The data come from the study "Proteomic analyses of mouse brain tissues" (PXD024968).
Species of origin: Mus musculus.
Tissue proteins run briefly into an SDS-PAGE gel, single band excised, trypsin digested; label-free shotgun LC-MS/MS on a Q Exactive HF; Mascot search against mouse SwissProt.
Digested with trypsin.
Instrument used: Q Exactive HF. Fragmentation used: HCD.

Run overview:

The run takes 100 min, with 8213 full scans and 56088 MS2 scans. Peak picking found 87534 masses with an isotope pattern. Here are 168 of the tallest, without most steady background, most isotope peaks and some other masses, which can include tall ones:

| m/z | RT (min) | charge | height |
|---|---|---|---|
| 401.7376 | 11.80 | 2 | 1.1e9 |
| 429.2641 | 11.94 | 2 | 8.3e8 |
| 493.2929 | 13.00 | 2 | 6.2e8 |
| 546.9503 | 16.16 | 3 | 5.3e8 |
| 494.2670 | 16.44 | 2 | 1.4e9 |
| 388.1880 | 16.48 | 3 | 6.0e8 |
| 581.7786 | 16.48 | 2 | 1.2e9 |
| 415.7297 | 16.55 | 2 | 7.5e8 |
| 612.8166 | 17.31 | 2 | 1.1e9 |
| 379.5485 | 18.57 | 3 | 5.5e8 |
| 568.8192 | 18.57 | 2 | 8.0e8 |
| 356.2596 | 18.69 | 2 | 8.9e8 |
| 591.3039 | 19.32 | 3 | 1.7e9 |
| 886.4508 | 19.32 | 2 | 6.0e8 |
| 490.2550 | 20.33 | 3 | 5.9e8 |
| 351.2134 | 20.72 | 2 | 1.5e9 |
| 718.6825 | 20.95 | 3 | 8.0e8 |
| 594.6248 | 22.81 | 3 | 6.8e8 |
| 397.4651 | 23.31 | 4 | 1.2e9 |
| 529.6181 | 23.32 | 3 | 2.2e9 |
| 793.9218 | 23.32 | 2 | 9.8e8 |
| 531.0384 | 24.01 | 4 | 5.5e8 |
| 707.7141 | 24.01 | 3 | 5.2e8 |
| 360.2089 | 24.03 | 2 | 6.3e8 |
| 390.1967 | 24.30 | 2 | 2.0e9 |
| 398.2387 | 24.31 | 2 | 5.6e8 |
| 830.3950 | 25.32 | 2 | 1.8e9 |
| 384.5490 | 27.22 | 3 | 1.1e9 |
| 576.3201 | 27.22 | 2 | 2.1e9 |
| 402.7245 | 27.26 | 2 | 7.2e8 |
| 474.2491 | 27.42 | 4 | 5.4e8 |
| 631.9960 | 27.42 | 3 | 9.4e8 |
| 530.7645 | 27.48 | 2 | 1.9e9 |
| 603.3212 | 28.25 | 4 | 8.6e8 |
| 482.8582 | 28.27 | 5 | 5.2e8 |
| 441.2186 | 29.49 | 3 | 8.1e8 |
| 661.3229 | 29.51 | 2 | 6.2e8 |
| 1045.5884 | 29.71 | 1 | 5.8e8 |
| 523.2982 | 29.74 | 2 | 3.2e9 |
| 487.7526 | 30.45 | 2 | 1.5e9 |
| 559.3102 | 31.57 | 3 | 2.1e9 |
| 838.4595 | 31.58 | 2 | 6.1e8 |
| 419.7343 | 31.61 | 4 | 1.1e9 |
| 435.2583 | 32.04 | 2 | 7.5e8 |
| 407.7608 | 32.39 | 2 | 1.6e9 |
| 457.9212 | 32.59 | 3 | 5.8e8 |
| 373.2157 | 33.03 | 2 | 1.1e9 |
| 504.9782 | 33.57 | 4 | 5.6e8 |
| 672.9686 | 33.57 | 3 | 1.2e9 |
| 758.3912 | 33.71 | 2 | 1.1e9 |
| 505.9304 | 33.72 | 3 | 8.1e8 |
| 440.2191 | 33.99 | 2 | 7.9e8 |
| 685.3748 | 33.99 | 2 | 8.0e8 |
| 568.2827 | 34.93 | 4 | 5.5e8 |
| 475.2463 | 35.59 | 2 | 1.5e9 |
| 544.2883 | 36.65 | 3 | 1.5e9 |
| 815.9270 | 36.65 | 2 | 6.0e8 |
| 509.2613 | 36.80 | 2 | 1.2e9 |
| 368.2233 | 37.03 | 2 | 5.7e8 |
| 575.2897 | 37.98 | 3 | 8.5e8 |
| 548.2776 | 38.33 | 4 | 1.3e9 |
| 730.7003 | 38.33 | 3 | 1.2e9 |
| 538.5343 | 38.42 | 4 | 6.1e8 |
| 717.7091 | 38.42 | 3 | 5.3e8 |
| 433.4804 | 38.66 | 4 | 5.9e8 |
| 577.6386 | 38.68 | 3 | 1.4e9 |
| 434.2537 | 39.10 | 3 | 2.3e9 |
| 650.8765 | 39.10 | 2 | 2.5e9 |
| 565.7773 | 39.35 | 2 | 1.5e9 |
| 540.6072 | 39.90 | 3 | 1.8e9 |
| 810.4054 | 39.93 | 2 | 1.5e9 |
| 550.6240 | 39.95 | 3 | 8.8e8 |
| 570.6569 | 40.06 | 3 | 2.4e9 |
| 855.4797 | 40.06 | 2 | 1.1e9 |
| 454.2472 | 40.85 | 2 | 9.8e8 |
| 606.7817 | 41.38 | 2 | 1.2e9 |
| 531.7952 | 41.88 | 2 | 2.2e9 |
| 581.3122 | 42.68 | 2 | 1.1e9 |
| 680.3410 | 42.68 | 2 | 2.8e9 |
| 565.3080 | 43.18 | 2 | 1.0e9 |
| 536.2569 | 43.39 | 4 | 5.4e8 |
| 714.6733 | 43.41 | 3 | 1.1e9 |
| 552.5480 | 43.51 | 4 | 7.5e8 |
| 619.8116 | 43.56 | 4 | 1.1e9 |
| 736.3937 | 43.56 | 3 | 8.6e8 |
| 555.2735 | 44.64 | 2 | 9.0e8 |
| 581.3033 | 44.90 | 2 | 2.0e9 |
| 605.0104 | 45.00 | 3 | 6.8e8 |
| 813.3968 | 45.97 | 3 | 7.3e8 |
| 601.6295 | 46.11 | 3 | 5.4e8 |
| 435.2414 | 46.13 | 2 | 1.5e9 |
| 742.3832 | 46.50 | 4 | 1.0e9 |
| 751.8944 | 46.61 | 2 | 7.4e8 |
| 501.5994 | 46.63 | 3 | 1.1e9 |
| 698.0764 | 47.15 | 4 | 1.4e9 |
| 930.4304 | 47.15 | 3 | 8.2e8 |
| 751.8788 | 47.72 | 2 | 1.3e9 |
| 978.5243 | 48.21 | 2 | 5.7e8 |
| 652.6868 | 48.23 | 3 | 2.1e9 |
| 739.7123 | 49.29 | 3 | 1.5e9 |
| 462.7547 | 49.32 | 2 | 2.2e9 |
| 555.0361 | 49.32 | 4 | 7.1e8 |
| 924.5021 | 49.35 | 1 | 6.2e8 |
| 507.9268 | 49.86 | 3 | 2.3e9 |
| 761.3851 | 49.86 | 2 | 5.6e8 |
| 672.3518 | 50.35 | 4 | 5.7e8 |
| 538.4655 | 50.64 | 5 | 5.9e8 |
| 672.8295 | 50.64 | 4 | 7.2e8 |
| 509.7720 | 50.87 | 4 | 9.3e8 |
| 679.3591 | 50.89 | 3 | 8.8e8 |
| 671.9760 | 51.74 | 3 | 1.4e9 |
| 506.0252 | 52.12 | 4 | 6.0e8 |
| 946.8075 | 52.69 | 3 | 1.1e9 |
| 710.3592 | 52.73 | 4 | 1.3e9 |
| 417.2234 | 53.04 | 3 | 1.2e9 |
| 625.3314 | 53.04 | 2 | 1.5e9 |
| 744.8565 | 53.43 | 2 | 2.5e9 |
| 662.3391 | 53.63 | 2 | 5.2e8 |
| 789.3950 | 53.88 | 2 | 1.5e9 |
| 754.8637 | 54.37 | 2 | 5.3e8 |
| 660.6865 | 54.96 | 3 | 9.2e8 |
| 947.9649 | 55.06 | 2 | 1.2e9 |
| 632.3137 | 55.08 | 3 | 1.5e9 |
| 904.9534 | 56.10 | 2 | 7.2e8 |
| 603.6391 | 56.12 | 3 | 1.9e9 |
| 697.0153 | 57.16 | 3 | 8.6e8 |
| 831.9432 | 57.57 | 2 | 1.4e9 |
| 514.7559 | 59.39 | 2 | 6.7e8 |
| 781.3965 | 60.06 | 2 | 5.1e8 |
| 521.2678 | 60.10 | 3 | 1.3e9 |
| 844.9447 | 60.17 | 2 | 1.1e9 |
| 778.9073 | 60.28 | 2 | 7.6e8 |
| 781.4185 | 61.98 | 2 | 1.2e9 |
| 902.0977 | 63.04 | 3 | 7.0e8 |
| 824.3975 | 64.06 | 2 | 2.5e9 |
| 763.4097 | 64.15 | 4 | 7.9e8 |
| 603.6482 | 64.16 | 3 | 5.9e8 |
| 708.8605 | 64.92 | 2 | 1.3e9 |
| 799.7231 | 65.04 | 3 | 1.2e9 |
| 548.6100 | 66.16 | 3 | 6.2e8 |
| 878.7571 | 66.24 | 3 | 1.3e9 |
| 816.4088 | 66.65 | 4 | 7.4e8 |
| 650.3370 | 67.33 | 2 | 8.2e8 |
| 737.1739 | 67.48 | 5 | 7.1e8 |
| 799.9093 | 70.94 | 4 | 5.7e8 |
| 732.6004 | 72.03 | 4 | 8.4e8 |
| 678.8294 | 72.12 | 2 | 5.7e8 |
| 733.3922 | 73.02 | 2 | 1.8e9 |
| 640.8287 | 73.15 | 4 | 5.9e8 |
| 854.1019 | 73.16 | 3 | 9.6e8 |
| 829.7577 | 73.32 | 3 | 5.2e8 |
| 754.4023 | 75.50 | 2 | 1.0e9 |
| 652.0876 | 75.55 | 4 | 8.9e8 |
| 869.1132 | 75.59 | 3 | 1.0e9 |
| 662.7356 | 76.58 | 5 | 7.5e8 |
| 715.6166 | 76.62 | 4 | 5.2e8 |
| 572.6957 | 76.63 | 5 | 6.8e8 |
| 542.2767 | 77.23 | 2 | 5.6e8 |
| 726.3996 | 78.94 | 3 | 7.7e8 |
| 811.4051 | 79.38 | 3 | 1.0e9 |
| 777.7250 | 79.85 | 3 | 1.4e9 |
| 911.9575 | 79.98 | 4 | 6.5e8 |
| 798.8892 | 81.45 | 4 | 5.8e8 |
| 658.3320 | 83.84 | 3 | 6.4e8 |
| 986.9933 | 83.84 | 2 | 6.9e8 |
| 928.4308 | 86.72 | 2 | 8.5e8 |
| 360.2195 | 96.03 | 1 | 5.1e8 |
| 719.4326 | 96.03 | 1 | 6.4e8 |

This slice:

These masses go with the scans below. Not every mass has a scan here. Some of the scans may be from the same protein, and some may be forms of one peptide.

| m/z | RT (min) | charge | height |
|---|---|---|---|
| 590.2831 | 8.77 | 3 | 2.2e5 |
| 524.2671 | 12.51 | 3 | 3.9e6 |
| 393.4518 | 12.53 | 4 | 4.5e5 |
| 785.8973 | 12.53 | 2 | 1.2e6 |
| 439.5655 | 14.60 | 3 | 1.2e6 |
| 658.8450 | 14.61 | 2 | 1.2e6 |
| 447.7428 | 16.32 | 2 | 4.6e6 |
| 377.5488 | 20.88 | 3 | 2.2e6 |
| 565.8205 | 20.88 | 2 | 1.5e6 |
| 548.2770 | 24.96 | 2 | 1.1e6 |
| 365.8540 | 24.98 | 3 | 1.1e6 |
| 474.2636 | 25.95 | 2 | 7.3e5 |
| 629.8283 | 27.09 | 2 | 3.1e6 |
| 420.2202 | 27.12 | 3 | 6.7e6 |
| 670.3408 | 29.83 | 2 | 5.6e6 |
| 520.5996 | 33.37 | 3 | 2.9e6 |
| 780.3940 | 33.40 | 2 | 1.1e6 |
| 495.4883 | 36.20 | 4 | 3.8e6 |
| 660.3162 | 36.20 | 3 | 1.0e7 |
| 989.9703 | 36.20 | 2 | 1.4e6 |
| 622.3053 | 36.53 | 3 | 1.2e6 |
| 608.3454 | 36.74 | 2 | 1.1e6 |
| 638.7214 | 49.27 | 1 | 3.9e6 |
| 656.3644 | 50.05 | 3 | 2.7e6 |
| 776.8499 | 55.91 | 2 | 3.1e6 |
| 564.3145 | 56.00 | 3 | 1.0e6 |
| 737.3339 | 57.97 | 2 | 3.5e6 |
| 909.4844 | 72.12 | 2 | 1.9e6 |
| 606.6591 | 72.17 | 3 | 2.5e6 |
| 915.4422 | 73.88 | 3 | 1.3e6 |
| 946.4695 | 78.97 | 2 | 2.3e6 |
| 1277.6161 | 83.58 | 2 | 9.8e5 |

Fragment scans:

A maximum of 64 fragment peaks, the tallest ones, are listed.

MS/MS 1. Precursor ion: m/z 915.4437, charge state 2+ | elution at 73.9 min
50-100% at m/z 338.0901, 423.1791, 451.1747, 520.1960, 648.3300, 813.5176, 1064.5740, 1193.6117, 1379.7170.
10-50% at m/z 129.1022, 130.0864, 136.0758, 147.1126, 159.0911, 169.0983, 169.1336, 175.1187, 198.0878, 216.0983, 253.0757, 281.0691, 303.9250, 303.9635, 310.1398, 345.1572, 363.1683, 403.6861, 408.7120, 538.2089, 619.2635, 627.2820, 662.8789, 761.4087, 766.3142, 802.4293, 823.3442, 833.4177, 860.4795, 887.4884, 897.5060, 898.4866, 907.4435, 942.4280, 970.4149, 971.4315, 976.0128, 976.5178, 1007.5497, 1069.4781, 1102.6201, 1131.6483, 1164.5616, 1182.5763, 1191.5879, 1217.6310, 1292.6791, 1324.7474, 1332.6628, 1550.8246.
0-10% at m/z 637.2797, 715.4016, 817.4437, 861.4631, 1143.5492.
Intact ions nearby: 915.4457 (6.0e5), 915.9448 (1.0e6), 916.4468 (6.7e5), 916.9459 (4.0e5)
Hits: {"C(+39.99)HGLSVEGFVLPSSTTR": "favoured, 75%"}
From: Phosphorylase b kinase regulatory subunit alpha, skeletal muscle isoform (Phka1, P18826), if the peptide is right
Interpreted peaks: y1+ = 175.1187; a2+ = 253.0757; b2+ = 281.0691; b3+ = 338.0901; a4+ = 423.1791; b4+ = 451.1747; b5-H2O+ = 520.1960; b5+ = 538.2089; b6-H2O+ = 619.2635; b6+ = 637.2797; y6+ = 648.3300; y7+ = 761.4087; b7+ = 766.3142; b8+ = 823.3442; y8+ = 860.4795; b9+ = 970.4149; y9+ = 1007.5497; y10+ = 1064.5740; b10+ = 1069.4781; b11-H2O+ = 1164.5616; b11+ = 1182.5763; y11+ = 1193.6117; y12+ = 1292.6791; y13+ = 1379.7170

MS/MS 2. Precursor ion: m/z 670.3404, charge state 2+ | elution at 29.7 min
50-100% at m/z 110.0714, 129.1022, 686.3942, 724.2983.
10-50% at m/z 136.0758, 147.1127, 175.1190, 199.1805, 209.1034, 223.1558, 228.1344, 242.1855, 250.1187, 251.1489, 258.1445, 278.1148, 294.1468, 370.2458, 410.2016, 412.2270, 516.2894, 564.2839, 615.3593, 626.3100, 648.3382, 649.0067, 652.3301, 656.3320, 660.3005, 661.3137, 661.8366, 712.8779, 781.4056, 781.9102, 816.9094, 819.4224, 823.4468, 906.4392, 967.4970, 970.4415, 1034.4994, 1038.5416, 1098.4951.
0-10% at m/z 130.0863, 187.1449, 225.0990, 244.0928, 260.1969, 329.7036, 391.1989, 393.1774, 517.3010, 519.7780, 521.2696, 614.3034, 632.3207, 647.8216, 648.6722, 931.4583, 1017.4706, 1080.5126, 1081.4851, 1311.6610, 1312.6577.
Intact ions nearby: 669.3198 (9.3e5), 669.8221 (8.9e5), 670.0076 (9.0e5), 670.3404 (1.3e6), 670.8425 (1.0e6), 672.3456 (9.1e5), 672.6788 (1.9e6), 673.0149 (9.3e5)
Hits: {"IKQFVPMSDM(+15.99)K": "probable, 85%", "IKQFVPM(+15.99)SDMK": "outside chance, 5%"}
Positional isomers that this scan does not fully resolve.
From: Titin (Ttn, A2ASS6)
Interpreted peaks (top candidate): y1-H2O+ = 129.1022; y1-NH3+ = 130.0863; y1+ = 147.1127; b2+ = 242.1855; y2+ = 294.1468; b3+ = 370.2458; y6-CH4SO+ = 660.3005; precursor-NH3++ = 661.8366; y6+ = 724.2983; y8-CH4SO+ = 906.4392; y8+ = 970.4415; y9-CH4SO+ = 1034.4994; y9+ = 1098.4951
Looks chimeric with: INM(+15.99)AHLC(+57.02)IAGSHAVNGVAR [z=3] - y1+ = 175.1190; b2+ = 228.1344; y5+ = 516.2894; y6+ = 615.3593; y7+ = 686.3942; y8+ = 823.4468; y11+ = 1038.5416; y13+ = 1311.6610

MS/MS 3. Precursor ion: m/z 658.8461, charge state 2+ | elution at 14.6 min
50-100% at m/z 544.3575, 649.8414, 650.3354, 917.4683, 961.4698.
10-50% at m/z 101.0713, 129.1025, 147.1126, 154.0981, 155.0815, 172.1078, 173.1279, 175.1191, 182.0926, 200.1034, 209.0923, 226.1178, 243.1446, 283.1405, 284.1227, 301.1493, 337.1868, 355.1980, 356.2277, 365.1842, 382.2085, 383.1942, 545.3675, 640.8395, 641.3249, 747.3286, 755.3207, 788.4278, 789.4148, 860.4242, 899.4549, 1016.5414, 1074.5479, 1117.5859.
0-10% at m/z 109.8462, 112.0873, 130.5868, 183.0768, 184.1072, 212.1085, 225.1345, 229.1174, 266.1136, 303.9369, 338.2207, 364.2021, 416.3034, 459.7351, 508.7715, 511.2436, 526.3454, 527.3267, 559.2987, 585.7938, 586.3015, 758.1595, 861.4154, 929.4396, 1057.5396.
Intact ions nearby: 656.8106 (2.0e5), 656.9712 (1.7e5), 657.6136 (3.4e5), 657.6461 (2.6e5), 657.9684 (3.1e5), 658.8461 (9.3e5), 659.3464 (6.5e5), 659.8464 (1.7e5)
Hits: {"QATVEEDQRIK": "secure, 99%"}
From: Titin (Ttn, A2ASS6)
Interpreted peaks: a1+ = 101.0713; immonium R-NH3 = 112.0873; y1-H2O+ = 129.1025; y1+ = 147.1126; a2+ = 172.1078; b2-H2O+ = 182.0926; b2-NH3+ = 183.0768; b2+ = 200.1034; int(VE) = 229.1174; b3-H2O+ = 283.1405; b3-NH3+ = 284.1227; b3+ = 301.1493; b4-H2O+ = 382.2085; b4-NH3+ = 383.1942; y3+ = 416.3034; y8++ = 508.7715; b5-H2O+ = 511.2436; y4-H2O+ = 526.3454; y4-NH3+ = 527.3267; y4+ = 544.3575; y9++ = 559.2987; b10++ = 585.7938; y10-NH3++ = 586.3015; precursor-H2O++ = 649.8414; precursor-NH3++ = 650.3354; b7-H2O+ = 755.3207; y6+ = 788.4278; y7-H2O+ = 899.4549; y7+ = 917.4683; y8+ = 1016.5414; y9+ = 1117.5859

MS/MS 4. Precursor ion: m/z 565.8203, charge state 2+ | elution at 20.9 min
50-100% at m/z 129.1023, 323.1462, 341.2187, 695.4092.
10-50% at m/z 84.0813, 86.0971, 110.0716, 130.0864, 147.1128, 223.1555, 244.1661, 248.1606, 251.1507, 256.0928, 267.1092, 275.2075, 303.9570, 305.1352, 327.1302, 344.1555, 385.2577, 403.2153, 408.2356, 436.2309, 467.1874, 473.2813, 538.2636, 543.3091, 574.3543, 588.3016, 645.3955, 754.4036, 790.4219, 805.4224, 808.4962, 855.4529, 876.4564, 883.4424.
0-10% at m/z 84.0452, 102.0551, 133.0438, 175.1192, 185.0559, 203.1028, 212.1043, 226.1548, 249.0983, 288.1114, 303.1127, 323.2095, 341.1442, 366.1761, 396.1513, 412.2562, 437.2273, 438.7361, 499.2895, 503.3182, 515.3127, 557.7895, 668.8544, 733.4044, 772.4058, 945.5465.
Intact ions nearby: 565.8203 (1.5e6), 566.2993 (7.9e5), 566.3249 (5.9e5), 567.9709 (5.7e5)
Hits: {"GQHLPVSAPPK": "secure, 99%"}
From: Titin (Ttn, A2ASS6)
Interpreted peaks: immonium Q-NH3 = 84.0452; immonium K-NH3 = 84.0813; immonium L/I = 86.0971; immonium H = 110.0716; y1-H2O+ = 129.1023; y1-NH3+ = 130.0864; y1+ = 147.1128; int(HL-CO) = 223.1555; y2-H2O+ = 226.1548; y2+ = 244.1661; int(HL) = 251.1507; b3-H2O+ = 305.1352; b3+ = 323.1462; y3-H2O+ = 323.2095; y3+ = 341.2187; a4+ = 408.2356; y4+ = 412.2562; b4+ = 436.2309; y9++ = 473.2813; y5+ = 499.2895; y7+ = 695.4092; b8-H2O+ = 772.4058; b8+ = 790.4219; y8+ = 808.4962; y9+ = 945.5465

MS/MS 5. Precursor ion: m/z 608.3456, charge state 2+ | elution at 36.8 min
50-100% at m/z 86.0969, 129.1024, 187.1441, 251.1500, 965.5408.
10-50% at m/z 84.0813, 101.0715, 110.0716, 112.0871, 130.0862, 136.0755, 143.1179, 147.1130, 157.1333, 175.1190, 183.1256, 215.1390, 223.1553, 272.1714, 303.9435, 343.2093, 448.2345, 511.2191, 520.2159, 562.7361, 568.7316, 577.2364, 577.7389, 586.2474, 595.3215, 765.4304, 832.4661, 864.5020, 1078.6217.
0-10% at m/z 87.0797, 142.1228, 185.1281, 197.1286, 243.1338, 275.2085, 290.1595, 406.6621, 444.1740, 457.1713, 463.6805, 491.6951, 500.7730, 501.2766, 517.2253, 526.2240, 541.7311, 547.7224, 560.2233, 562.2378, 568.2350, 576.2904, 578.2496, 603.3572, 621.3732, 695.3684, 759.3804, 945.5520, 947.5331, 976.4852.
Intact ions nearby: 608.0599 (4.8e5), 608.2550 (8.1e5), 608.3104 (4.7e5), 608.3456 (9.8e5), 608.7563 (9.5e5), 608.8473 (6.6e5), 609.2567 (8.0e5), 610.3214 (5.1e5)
Hits: {"HLTVGLPPEPR": "secure, 99%"}
From: Phosphorylase b kinase regulatory subunit alpha, skeletal muscle isoform (Phka1, P18826)
Interpreted peaks: immonium L/I = 86.0969; immonium H = 110.0716; immonium R-NH3 = 112.0871; y1+ = 175.1190; a2+ = 223.1553; b2+ = 251.1500; y2+ = 272.1714; y5+ = 595.3215; b6-H2O+ = 603.3572; b6+ = 621.3732; y7+ = 765.4304; y8+ = 864.5020; y9-H2O+ = 947.5331; y9+ = 965.5408; y10+ = 1078.6217

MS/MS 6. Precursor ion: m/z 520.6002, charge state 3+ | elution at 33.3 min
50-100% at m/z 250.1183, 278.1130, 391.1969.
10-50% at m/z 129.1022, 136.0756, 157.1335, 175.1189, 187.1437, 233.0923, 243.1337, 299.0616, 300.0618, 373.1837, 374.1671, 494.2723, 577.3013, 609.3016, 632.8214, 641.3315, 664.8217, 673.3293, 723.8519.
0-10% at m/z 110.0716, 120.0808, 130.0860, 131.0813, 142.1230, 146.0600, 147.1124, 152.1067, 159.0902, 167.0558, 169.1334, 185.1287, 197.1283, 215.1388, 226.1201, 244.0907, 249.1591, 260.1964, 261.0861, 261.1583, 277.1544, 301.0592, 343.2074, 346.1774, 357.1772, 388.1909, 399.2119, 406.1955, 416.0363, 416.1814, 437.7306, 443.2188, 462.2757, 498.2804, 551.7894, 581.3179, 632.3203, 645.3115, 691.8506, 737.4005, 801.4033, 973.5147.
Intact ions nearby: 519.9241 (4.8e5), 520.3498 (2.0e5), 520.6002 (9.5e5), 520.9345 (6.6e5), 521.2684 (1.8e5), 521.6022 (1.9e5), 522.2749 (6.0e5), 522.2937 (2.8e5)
Hits: {"LTQDDLEM(+15.99)VRPAR": "secure, 99%"}
From: Titin (Ttn, A2ASS6)
Interpreted peaks: y1+ = 175.1189; a2+ = 187.1437; b2-H2O+ = 197.1283; b2+ = 215.1388; y3+ = 343.2074; y7++ = 437.7306; y8-CH4SO++ = 462.2757; y8++ = 494.2723; y9++ = 551.7894; b10++ = 609.3016; y11-CH4SO++ = 641.3315; y11-NH3++ = 664.8217; y11++ = 673.3293; y12-CH4SO++ = 691.8506; y12++ = 723.8519

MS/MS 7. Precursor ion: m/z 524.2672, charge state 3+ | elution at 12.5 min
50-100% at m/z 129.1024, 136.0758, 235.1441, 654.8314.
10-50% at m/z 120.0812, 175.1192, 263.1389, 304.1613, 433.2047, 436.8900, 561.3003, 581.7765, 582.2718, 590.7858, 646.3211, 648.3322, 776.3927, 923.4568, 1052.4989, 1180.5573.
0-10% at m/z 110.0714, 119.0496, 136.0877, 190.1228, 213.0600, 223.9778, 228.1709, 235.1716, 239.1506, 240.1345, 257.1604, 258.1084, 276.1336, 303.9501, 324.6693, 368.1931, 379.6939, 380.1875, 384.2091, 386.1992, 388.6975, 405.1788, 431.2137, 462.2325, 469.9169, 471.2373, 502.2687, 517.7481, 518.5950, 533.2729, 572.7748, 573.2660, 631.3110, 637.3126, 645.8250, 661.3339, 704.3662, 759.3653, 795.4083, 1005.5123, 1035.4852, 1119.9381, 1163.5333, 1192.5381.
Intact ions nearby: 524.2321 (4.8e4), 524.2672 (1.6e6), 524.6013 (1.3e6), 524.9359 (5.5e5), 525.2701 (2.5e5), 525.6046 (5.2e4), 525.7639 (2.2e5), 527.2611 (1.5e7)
Hits: {"YVKQEFQSKEER": "secure, 99%"}
From: Titin (Ttn, A2ASS6)
Interpreted peaks: immonium F = 120.0812; immonium Y = 136.0758; y1+ = 175.1192; int(VK) = 228.1709; a2+ = 235.1441; int(KQ) = 257.1604; int(QE) = 258.1084; b2+ = 263.1389; int(FQ) = 276.1336; y2+ = 304.1613; b5++ = 324.6693; y6-H2O++ = 379.6939; y6-NH3++ = 380.1875; y6++ = 388.6975; int(QEF) = 405.1788; y3+ = 433.2047; y10+++ = 436.8900; b7++ = 462.2325; b4-NH3+ = 502.2687; y8-H2O++ = 517.7481; precursor-NH3+++ = 518.5950; int(KQEF) = 533.2729; y4+ = 561.3003; y9-H2O++ = 581.7765; y9-NH3++ = 582.2718; y9++ = 590.7858; b5-NH3+ = 631.3110; y10-H2O++ = 645.8250; y10-NH3++ = 646.3211; b5+ = 648.3322; y10++ = 654.8314; y11++ = 704.3662; y6-NH3+ = 759.3653; y6+ = 776.3927; b6+ = 795.4083; b7+ = 923.4568; y8-NH3+ = 1035.4852; y8+ = 1052.4989; y9-NH3+ = 1163.5333; y9+ = 1180.5573

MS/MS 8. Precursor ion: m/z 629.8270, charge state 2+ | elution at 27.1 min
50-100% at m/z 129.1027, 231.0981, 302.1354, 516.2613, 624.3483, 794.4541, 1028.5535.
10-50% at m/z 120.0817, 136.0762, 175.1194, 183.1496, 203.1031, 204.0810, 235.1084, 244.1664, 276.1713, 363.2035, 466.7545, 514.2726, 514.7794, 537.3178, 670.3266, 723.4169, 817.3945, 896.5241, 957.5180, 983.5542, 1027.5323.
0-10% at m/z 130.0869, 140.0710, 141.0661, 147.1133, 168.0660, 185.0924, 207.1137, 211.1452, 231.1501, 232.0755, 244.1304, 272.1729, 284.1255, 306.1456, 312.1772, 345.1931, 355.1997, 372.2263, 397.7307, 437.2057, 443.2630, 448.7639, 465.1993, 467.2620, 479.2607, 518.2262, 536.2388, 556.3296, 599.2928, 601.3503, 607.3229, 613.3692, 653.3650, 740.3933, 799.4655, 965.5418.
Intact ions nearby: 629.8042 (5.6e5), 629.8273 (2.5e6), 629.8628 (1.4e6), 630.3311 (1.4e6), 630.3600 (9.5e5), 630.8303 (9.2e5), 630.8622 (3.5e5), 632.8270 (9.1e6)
Hits: {"TEAYAVSSFKR": "secure, 99%"}
From: Titin (Ttn, A2ASS6)
Interpreted peaks: immonium F = 120.0817; immonium Y = 136.0762; y1+ = 175.1194; a2+ = 203.1031; int(AY-CO) = 207.1137; b2+ = 231.0981; int(AY) = 235.1084; b3-H2O+ = 284.1255; b3+ = 302.1354; int(AYA) = 306.1456; y7++ = 397.7307; a4+ = 437.2057; b4+ = 465.1993; y8++ = 479.2607; y9++ = 514.7794; b5-H2O+ = 518.2262; b5+ = 536.2388; y4+ = 537.3178; y5-NH3+ = 607.3229; y5+ = 624.3483; y6+ = 723.4169; y7+ = 794.4541; y8+ = 957.5180; y9+ = 1028.5535
Looks chimeric with: FKSPSVAVAQPK [z=2] - y1+ = 147.1133; y2+ = 244.1664; b2+ = 276.1713; b3+ = 363.2035; y3+ = 372.2263; y4+ = 443.2630; y6+ = 613.3692; y8+ = 799.4655; y9+ = 896.5241; y10+ = 983.5542

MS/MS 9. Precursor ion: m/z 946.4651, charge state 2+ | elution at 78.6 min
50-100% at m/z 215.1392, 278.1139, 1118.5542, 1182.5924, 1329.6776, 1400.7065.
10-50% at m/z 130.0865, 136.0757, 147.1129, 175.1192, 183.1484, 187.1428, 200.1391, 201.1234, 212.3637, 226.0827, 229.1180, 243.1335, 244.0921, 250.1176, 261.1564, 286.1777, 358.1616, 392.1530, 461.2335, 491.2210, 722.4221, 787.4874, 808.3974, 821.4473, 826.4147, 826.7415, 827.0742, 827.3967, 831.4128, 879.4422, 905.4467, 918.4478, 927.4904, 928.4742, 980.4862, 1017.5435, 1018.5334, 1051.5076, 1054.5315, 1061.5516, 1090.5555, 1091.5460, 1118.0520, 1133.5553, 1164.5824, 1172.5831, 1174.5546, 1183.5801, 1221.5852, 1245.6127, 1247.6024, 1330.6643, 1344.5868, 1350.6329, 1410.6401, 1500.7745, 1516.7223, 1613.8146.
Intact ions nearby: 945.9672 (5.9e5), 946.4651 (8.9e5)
Hits: {"NYNVAFEETTFLSLSR at M+1": "secure, 99%"}
From: Striated muscle-specific serine/threonine-protein kinase (Speg, Q62407)
Interpreted peaks: immonium Y = 136.0757; y1+ = 175.1192; a2+ = 250.1176; b2+ = 278.1139; b3+ = 392.1530; b4+ = 491.2210; y6+ = 722.4221; y10-H2O+ = 1164.5824; y10+ = 1182.5924; y11+ = 1329.6776; y12+ = 1400.7065; b13+ = 1516.7223; y14+ = 1613.8146

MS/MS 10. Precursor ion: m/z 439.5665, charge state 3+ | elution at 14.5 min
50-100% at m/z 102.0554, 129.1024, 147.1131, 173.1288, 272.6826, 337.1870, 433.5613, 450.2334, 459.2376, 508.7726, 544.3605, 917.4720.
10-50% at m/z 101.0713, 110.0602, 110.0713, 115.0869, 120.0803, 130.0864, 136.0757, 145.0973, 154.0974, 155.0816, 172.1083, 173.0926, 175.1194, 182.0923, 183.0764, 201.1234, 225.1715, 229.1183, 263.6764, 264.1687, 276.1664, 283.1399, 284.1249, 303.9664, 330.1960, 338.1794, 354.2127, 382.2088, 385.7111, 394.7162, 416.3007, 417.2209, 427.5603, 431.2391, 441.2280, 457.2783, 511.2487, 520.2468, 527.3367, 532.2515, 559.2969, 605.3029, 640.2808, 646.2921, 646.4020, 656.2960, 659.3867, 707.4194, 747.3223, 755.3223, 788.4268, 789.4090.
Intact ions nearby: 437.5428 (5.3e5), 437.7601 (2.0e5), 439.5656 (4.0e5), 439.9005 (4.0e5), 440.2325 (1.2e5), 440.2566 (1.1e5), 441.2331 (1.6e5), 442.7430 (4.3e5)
Same neutral mass as scan 3, in a different charge state and at about the same time. The peaks in common include scan 3's y1+, y3+, y4+, y6+, y7+, y8++ and y9++.
Hits: {"QATVEEDQRIK": "secure, 99%"}
From: Titin (Ttn, A2ASS6)
Interpreted peaks: a1+ = 101.0713; immonium E = 102.0554; y1-H2O+ = 129.1024; y1-NH3+ = 130.0864; int(AT-CO) = 145.0973; y1+ = 147.1131; int(AT-H2O) = 155.0816; a2+ = 172.1083; int(AT) = 173.0926; int(TV-CO) = 173.1288; b2-H2O+ = 182.0923; b2-NH3+ = 183.0764; int(TV) = 201.1234; int(VE) = 229.1183; y4-NH3++ = 264.1687; y4++ = 272.6826; b3-H2O+ = 283.1399; b3-NH3+ = 284.1249; y5++ = 330.1960; b4-H2O+ = 382.2088; y6-H2O++ = 385.7111; y6++ = 394.7162; y3+ = 416.3007; precursor-H2O+++ = 433.5613; y7-H2O++ = 450.2334; y7++ = 459.2376; y8++ = 508.7726; b5-H2O+ = 511.2487; b9-H2O++ = 520.2468; y4-NH3+ = 527.3367; y4+ = 544.3605; y9++ = 559.2969; y5+ = 659.3867; b7-H2O+ = 755.3223; y6+ = 788.4268; y7+ = 917.4720

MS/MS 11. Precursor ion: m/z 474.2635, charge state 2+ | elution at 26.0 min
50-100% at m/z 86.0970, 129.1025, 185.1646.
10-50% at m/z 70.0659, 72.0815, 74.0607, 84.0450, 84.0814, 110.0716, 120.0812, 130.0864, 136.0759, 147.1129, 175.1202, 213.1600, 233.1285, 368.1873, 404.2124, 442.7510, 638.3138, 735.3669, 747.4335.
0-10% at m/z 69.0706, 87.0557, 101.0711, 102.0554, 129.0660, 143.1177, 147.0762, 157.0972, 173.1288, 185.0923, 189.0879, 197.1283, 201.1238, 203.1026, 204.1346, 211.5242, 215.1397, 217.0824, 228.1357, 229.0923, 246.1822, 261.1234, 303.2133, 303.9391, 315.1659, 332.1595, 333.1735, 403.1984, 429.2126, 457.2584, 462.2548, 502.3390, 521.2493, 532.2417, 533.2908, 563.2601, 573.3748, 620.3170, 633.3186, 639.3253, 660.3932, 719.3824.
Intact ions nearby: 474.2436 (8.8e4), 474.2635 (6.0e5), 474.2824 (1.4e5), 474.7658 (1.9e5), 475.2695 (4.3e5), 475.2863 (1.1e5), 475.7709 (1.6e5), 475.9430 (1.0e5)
Hits: {"IVPYAAEGK": "secure, 99%"}
From: Striated muscle-specific serine/threonine-protein kinase (Speg, Q62407)
Interpreted peaks: immonium P = 70.0659; immonium V = 72.0815; immonium E-H2O = 84.0450; immonium K-NH3 = 84.0814; immonium L/I = 86.0970; immonium E = 102.0554; y1-H2O+ = 129.1025; y1-NH3+ = 130.0864; immonium Y = 136.0759; y1+ = 147.1129; a2+ = 185.1646; int(VP) = 197.1283; y2+ = 204.1346; b2+ = 213.1600; int(PY-CO) = 233.1285; int(PY) = 261.1234; y3-H2O+ = 315.1659; int(PYA) = 332.1595; y3+ = 333.1735; y7++ = 368.1873; int(PYAA) = 403.1984; y4+ = 404.2124; int(PYAAE) = 532.2417; y6+ = 638.3138; y7+ = 735.3669

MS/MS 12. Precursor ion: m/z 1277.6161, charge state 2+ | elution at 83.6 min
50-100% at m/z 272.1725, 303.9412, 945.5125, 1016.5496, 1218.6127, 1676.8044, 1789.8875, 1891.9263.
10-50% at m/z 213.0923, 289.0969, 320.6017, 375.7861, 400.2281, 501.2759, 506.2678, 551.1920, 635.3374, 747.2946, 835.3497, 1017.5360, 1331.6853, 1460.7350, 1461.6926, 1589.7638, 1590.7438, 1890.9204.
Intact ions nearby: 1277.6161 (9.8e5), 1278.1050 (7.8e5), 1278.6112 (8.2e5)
Hits: {"C(+57.02)QFDLTLSEELSDAPSFITQPR": "probable, 90%"}
From: Titin (Ttn, A2ASS6)
Interpreted peaks: y2+ = 272.1725; b2+ = 289.0969; y3+ = 400.2281; y4+ = 501.2759; b4+ = 551.1920; y8+ = 945.5125; y9+ = 1016.5496; y11+ = 1218.6127; y12+ = 1331.6853; y13+ = 1460.7350; y14+ = 1589.7638; y15+ = 1676.8044; y16+ = 1789.8875; y17+ = 1890.9204; y17+ iso1 = 1891.9263

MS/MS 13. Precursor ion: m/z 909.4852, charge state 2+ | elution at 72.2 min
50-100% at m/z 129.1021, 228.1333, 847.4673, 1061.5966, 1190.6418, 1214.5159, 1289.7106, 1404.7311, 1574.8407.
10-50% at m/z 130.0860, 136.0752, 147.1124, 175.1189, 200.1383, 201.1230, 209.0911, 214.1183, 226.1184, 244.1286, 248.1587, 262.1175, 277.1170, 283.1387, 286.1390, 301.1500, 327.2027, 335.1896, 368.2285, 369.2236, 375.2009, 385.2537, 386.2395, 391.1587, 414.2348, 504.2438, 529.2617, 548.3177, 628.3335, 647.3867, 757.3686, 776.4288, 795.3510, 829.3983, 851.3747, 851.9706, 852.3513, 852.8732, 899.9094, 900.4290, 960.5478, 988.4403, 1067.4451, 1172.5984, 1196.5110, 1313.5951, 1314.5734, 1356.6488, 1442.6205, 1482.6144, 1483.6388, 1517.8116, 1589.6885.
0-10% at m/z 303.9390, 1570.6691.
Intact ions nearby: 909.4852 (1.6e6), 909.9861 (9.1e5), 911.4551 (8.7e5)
Hits: {"DKGIDVETIAEVYPIR": "secure, 99%"}
From: Phosphorylase b kinase regulatory subunit alpha, skeletal muscle isoform (Phka1, P18826)
Interpreted peaks: immonium Y = 136.0752; y1+ = 175.1189; b2-H2O+ = 226.1184; b2+ = 244.1286; b3-H2O+ = 283.1387; int(GID) = 286.1390; b3+ = 301.1500; y3-NH3+ = 368.2285; y3+ = 385.2537; a4+ = 386.2395; b4+ = 414.2348; b5+ = 529.2617; y4+ = 548.3177; b6+ = 628.3335; y5+ = 647.3867; b7+ = 757.3686; y6+ = 776.4288; y7+ = 847.4673; y15++ = 851.9706; y8+ = 960.5478; y9+ = 1061.5966; y10+ = 1190.6418; y11+ = 1289.7106; y12+ = 1404.7311; y13+ = 1517.8116; y14+ = 1574.8407

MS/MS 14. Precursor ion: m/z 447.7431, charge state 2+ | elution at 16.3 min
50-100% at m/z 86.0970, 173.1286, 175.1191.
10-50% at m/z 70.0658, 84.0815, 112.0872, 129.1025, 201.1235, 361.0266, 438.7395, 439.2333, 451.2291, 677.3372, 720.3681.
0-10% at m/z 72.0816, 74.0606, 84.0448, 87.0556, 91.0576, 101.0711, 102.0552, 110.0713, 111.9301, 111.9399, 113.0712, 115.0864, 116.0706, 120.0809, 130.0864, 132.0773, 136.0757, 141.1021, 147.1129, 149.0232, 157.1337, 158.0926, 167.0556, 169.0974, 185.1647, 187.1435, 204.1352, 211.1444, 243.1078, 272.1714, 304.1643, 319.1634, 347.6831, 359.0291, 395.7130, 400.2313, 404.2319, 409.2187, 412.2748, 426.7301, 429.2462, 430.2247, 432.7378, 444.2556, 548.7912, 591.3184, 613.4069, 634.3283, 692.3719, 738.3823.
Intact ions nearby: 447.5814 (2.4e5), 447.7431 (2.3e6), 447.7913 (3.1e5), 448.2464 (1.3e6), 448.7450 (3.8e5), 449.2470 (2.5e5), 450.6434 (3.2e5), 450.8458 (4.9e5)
Hits: {"SLSRFER": "secure, 98%"}
From: Titin (Ttn, A2ASS6)
Interpreted peaks: immonium E-H2O = 84.0448; immonium L/I = 86.0970; immonium E = 102.0552; immonium R-NH3 = 112.0872; immonium F = 120.0809; y1-NH3+ = 158.0926; a2+ = 173.1286; y1+ = 175.1191; b2+ = 201.1235; y2+ = 304.1643; y5++ = 347.6831; y6-NH3++ = 395.7130; y6++ = 404.2319; precursor-H2O++ = 438.7395; precursor-NH3++ = 439.2333; b4+ = 444.2556; y3+ = 451.2291; b5+ = 591.3184; y5-NH3+ = 677.3372; a6+ = 692.3719; b6+ = 720.3681

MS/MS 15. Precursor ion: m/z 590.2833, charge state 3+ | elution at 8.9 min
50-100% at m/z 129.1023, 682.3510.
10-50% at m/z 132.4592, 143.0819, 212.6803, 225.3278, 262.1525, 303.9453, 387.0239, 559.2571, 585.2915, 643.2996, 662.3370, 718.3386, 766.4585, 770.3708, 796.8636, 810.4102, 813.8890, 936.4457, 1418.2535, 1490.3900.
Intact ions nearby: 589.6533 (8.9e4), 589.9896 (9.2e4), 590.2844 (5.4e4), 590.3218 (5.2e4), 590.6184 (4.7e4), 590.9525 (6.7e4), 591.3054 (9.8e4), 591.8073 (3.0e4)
Hits: {"AASSEAAPHHQPPPESR": "probable, 90%"}
From: Striated muscle-specific serine/threonine-protein kinase (Speg, Q62407)
Interpreted peaks: b2+ = 143.0819; y2+ = 262.1525; y5+ = 585.2915; y12++ = 662.3370; y6+ = 682.3510; y13-NH3++ = 718.3386; y14++ = 770.3708; y7+ = 810.4102; y15++ = 813.8890

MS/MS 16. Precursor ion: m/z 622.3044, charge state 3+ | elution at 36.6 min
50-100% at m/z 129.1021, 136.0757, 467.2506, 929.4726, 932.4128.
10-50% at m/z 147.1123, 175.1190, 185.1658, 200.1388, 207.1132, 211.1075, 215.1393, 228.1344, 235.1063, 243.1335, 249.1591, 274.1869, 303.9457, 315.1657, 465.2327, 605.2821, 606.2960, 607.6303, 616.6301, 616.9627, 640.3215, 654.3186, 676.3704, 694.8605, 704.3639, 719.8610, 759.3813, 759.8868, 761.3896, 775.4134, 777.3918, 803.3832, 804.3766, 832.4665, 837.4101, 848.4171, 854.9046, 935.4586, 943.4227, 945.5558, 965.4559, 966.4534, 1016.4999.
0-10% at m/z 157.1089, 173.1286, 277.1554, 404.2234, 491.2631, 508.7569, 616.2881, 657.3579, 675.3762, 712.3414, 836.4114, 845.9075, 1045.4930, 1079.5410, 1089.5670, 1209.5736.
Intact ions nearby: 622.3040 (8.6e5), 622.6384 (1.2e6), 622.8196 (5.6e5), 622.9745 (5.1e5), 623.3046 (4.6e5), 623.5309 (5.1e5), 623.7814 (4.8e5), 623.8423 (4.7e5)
Hits: {"RTPSPDYDLYYYRR": "secure, 99%"}
From: Titin (Ttn, A2ASS6)
Interpreted peaks: immonium Y = 136.0757; y1-H2O+ = 157.1089; y1+ = 175.1190; y6++ = 467.2506; y8++ = 606.2960; precursor-NH3+++ = 616.6301; precursor-NH3+++ iso1 = 616.9627; y4-NH3+ = 640.3215; b6+ = 654.3186; y10++ = 712.3414; y5-NH3+ = 803.3832; y12++ = 804.3766; b13++ = 845.9075; y13++ = 854.9046; b8+ = 932.4128; b9+ = 1045.4930

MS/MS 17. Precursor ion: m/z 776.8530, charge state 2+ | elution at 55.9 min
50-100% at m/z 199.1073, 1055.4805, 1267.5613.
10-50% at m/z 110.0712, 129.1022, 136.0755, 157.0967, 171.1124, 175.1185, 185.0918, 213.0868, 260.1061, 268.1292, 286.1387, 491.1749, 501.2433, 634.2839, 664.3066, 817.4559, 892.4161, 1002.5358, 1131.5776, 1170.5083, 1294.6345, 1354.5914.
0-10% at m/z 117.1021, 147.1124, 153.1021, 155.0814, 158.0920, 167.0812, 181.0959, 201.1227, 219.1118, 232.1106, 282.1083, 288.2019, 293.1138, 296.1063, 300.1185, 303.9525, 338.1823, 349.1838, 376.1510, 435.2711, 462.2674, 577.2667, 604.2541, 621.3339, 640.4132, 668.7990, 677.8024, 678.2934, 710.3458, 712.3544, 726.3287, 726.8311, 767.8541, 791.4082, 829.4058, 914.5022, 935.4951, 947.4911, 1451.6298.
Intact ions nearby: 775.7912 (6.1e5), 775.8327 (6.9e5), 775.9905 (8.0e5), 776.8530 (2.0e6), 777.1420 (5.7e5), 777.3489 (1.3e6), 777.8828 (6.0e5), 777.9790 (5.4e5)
Hits: {"TPSPDYDLYYYR": "secure, 99%"}
From: Titin (Ttn, A2ASS6)
Interpreted peaks: immonium Y = 136.0755; int(PS-CO) = 157.0967; y1-NH3+ = 158.0920; int(PS-H2O) = 167.0812; a2+ = 171.1124; y1+ = 175.1185; b2-H2O+ = 181.0959; int(PS) = 185.0918; b2+ = 199.1073; int(PD) = 213.0868; b3-H2O+ = 268.1292; int(SPD-H2O) = 282.1083; b3+ = 286.1387; int(SPD) = 300.1185; y2+ = 338.1823; int(PDY) = 376.1510; int(PDYD) = 491.1749; y3+ = 501.2433; y9++ = 634.2839; y4+ = 664.3066; y10-H2O++ = 668.7990; y10++ = 677.8024; y11++ = 726.3287; y11++ iso1 = 726.8311; y6+ = 892.4161; y7+ = 1055.4805; y8+ = 1170.5083; y9+ = 1267.5613; y10+ = 1354.5914
Looks chimeric with: VC(+57.02)YEGQPVGEFIR [z=2] - b2+ = 260.1061; y2+ = 288.2019; y3+ = 435.2711; y5+ = 621.3339; y7+ = 817.4559; y9+ = 1002.5358; y10+ = 1131.5776; y11+ = 1294.6345

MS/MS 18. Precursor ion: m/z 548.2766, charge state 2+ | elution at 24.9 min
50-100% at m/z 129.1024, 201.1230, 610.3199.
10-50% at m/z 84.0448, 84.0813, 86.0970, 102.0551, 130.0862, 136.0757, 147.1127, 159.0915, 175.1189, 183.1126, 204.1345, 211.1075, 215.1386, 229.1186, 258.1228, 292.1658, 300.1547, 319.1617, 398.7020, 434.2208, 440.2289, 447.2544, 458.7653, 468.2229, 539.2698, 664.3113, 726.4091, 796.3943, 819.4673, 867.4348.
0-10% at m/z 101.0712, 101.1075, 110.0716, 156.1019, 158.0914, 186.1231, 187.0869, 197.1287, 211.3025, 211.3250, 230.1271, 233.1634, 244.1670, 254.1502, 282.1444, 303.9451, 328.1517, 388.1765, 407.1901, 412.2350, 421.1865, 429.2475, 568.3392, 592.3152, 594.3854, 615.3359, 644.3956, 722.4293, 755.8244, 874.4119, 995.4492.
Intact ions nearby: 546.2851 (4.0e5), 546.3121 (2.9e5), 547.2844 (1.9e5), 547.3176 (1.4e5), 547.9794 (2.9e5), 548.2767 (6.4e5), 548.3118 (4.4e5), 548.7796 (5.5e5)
Hits: {"EVAWYKDGK": "secure, 99%"}
From: Titin (Ttn, A2ASS6)
Interpreted peaks: immonium E-H2O = 84.0448; immonium K-NH3 = 84.0813; immonium K = 101.1075; a1+ = 102.0551; y1-H2O+ = 129.1024; y1-NH3+ = 130.0862; immonium Y = 136.0757; y1+ = 147.1127; immonium W = 159.0915; y2-H2O+ = 186.1231; a2+ = 201.1230; y2+ = 204.1345; b2-H2O+ = 211.1075; b2+ = 229.1186; int(AW-CO) = 230.1271; int(AW) = 258.1228; b3-H2O+ = 282.1444; int(YK) = 292.1658; b3+ = 300.1547; y3+ = 319.1617; y6++ = 398.7020; int(YKD) = 407.1901; int(AWY) = 421.1865; y4-H2O+ = 429.2475; y7++ = 434.2208; y4+ = 447.2544; b4-H2O+ = 468.2229; precursor-H2O++ = 539.2698; y5-H2O+ = 592.3152; y5+ = 610.3199; y6+ = 796.3943; y7+ = 867.4348; b7-H2O+ = 874.4119

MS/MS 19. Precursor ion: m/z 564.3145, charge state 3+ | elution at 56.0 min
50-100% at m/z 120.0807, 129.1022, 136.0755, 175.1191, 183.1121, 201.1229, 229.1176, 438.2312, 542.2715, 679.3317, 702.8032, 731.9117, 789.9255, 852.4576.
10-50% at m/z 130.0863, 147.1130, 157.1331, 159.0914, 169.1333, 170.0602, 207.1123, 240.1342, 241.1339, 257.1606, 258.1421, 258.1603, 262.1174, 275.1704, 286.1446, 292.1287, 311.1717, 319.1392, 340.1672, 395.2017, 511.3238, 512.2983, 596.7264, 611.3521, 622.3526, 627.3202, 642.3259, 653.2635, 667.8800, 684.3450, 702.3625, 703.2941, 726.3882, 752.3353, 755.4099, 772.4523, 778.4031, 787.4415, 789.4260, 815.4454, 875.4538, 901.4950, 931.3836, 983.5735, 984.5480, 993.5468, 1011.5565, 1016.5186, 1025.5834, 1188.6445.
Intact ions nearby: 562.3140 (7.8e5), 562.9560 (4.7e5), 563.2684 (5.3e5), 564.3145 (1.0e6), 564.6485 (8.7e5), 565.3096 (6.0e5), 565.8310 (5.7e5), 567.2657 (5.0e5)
Hits: {"LDGALNRVPIGFYQK": "secure, 99%"}
From: Phosphorylase b kinase regulatory subunit alpha, skeletal muscle isoform (Phka1, P18826)
Interpreted peaks: immonium F = 120.0807; y1-H2O+ = 129.1022; y1-NH3+ = 130.0863; immonium Y = 136.0755; y1+ = 147.1130; a2+ = 201.1229; b2+ = 229.1176; y2-H2O+ = 257.1606; a3+ = 258.1421; y2+ = 275.1704; b3+ = 286.1446; y3+ = 438.2312; y10++ = 611.3521; y5+ = 642.3259; y11++ = 667.8800; y13++ = 731.9117; y6+ = 755.4099; y14++ = 789.4260; y14++ iso1 = 789.9255; y7+ = 852.4576

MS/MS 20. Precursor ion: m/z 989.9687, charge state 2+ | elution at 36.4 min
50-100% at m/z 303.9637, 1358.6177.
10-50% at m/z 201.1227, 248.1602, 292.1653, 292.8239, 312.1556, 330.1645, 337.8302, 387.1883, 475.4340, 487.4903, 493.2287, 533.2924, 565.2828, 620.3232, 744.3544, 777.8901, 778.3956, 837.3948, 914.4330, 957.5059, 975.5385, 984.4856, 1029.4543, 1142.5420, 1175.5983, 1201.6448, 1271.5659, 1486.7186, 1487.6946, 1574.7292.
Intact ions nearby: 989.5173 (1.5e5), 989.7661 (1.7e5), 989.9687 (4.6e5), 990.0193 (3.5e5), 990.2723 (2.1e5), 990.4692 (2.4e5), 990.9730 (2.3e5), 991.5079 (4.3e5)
Hits: {"LSEYKSELDYMSKEEK": "secure, 99%"}
From: Titin (Ttn, A2ASS6)
Interpreted peaks: b2+ = 201.1227; int(YK) = 292.1653; b3-H2O+ = 312.1556; b3+ = 330.1645; y3-H2O+ = 387.1883; b4+ = 493.2287; y4+ = 533.2924; y5+ = 620.3232; b7+ = 837.3948; y7+ = 914.4330; y8+ = 1029.4543; y9+ = 1142.5420; y10+ = 1271.5659; y11+ = 1358.6177; y12+ = 1486.7186; b13+ = 1574.7292

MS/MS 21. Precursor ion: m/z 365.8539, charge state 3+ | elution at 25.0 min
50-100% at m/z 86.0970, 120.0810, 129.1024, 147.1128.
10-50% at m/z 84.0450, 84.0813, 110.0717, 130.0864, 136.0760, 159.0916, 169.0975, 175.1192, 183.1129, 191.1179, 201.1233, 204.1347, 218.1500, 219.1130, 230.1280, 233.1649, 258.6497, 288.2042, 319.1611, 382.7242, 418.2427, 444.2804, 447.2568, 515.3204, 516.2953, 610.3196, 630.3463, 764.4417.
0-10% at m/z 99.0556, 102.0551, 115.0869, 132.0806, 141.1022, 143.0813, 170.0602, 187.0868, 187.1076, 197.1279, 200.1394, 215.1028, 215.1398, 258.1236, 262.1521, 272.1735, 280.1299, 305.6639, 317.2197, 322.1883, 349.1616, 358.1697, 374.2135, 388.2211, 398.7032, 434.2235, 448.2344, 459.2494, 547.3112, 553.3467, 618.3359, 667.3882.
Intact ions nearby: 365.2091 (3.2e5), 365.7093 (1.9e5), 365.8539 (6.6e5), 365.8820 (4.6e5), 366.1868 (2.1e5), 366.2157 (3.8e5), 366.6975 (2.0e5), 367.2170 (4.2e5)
The same neutral mass as scan 18, at another charge and at about the same time. The peaks in common include that scan's y1+, y2+, y3+, y4+, y5+, y6++ and y7++.
Hits: {"EVAWYKDGK": "secure, 99%"}
From: Titin (Ttn, A2ASS6)
Interpreted peaks: immonium E-H2O = 84.0450; immonium K-NH3 = 84.0813; a1+ = 102.0551; y1-H2O+ = 129.1024; y1-NH3+ = 130.0864; immonium Y = 136.0760; y1+ = 147.1128; immonium W = 159.0916; y2-NH3+ = 187.1076; a2+ = 201.1233; y2+ = 204.1347; y5++ = 305.6639; y3+ = 319.1611; y6++ = 398.7032; y7++ = 434.2235; y4+ = 447.2568; y5+ = 610.3196
Looks chimeric with: IFAPNHVVAK [z=3] - y2+ = 218.1500; y3+ = 317.2197; y5+ = 553.3467; y6+ = 667.3882; y7+ = 764.4417

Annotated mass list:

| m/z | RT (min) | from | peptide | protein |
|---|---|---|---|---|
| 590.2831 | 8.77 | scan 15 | AASSEAAPHHQPPPESR | Speg |
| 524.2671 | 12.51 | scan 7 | YVKQEFQSKEER | Ttn |
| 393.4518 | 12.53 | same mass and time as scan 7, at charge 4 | YVKQEFQSKEER | Ttn |
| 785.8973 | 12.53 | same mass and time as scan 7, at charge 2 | YVKQEFQSKEER | Ttn |
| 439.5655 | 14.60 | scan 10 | QATVEEDQRIK | Ttn |
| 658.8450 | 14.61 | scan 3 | QATVEEDQRIK | Ttn |
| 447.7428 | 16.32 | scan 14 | SLSRFER | Ttn |
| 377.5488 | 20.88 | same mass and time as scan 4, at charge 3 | GQHLPVSAPPK | Ttn |
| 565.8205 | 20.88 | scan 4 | GQHLPVSAPPK | Ttn |
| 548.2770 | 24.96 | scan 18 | EVAWYKDGK | Ttn |
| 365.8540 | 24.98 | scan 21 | EVAWYKDGK | Ttn |
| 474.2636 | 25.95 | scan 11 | IVPYAAEGK | Speg |
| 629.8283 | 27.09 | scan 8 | TEAYAVSSFKR | Ttn |
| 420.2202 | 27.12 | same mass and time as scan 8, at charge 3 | TEAYAVSSFKR | Ttn |
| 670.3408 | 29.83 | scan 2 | IKQFVPMSDM(+15.99)K (site uncertain) | Ttn |
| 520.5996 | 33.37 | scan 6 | LTQDDLEM(+15.99)VRPAR | Ttn |
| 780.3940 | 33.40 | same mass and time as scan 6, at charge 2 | LTQDDLEM(+15.99)VRPAR | Ttn |
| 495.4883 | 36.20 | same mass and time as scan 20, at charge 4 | LSEYKSELDYMSKEEK | Ttn |
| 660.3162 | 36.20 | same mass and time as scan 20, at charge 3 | LSEYKSELDYMSKEEK | Ttn |
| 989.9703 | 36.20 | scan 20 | LSEYKSELDYMSKEEK | Ttn |
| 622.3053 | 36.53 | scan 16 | RTPSPDYDLYYYRR | Ttn |
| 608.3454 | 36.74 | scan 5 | HLTVGLPPEPR | Phka1 |
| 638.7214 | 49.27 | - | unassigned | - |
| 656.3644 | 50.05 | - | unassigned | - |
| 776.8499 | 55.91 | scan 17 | TPSPDYDLYYYR | Ttn |
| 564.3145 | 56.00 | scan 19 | LDGALNRVPIGFYQK | Phka1 |
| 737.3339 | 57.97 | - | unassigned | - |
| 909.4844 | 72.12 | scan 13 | DKGIDVETIAEVYPIR | Phka1 |
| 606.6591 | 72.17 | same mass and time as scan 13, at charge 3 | DKGIDVETIAEVYPIR | Phka1 |
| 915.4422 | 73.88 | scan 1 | C(+39.99)HGLSVEGFVLPSSTTR (uncertain) | Phka1, if the peptide is right |
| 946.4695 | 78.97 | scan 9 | NYNVAFEETTFLSLSR at M+1 | Speg |
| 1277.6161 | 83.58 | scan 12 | C(+57.02)QFDLTLSEELSDAPSFITQPR | Ttn |

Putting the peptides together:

- Scans 2, 3, 4, 6, 7, 8, 10, 12, 14, 16, 17, 18, 20 and 21: 12 peptides of Titin (Ttn, A2ASS6). These scans cover residues 33678-33689, 33770-33789, 33844-33856, 33858-33871, 34004-34019, 34116-34122, 34280-34290, 34498-34508, 34537-34545 and 34909-34930 of its 35213 residues.
- Scans 5, 13 and 19: 3 peptides of Phosphorylase b kinase regulatory subunit alpha, skeletal muscle isoform (Phka1, P18826). These scans cover residues 457-472, 854-864 and 1078-1092 of its 1241 residues. Scan 1 may belong here too.
- Scans 9, 11 and 15: 3 peptides of Striated muscle-specific serine/threonine-protein kinase (Speg, Q62407). These scans cover residues 1816-1831, 2112-2128 and 2991-2999 of its 3262 residues.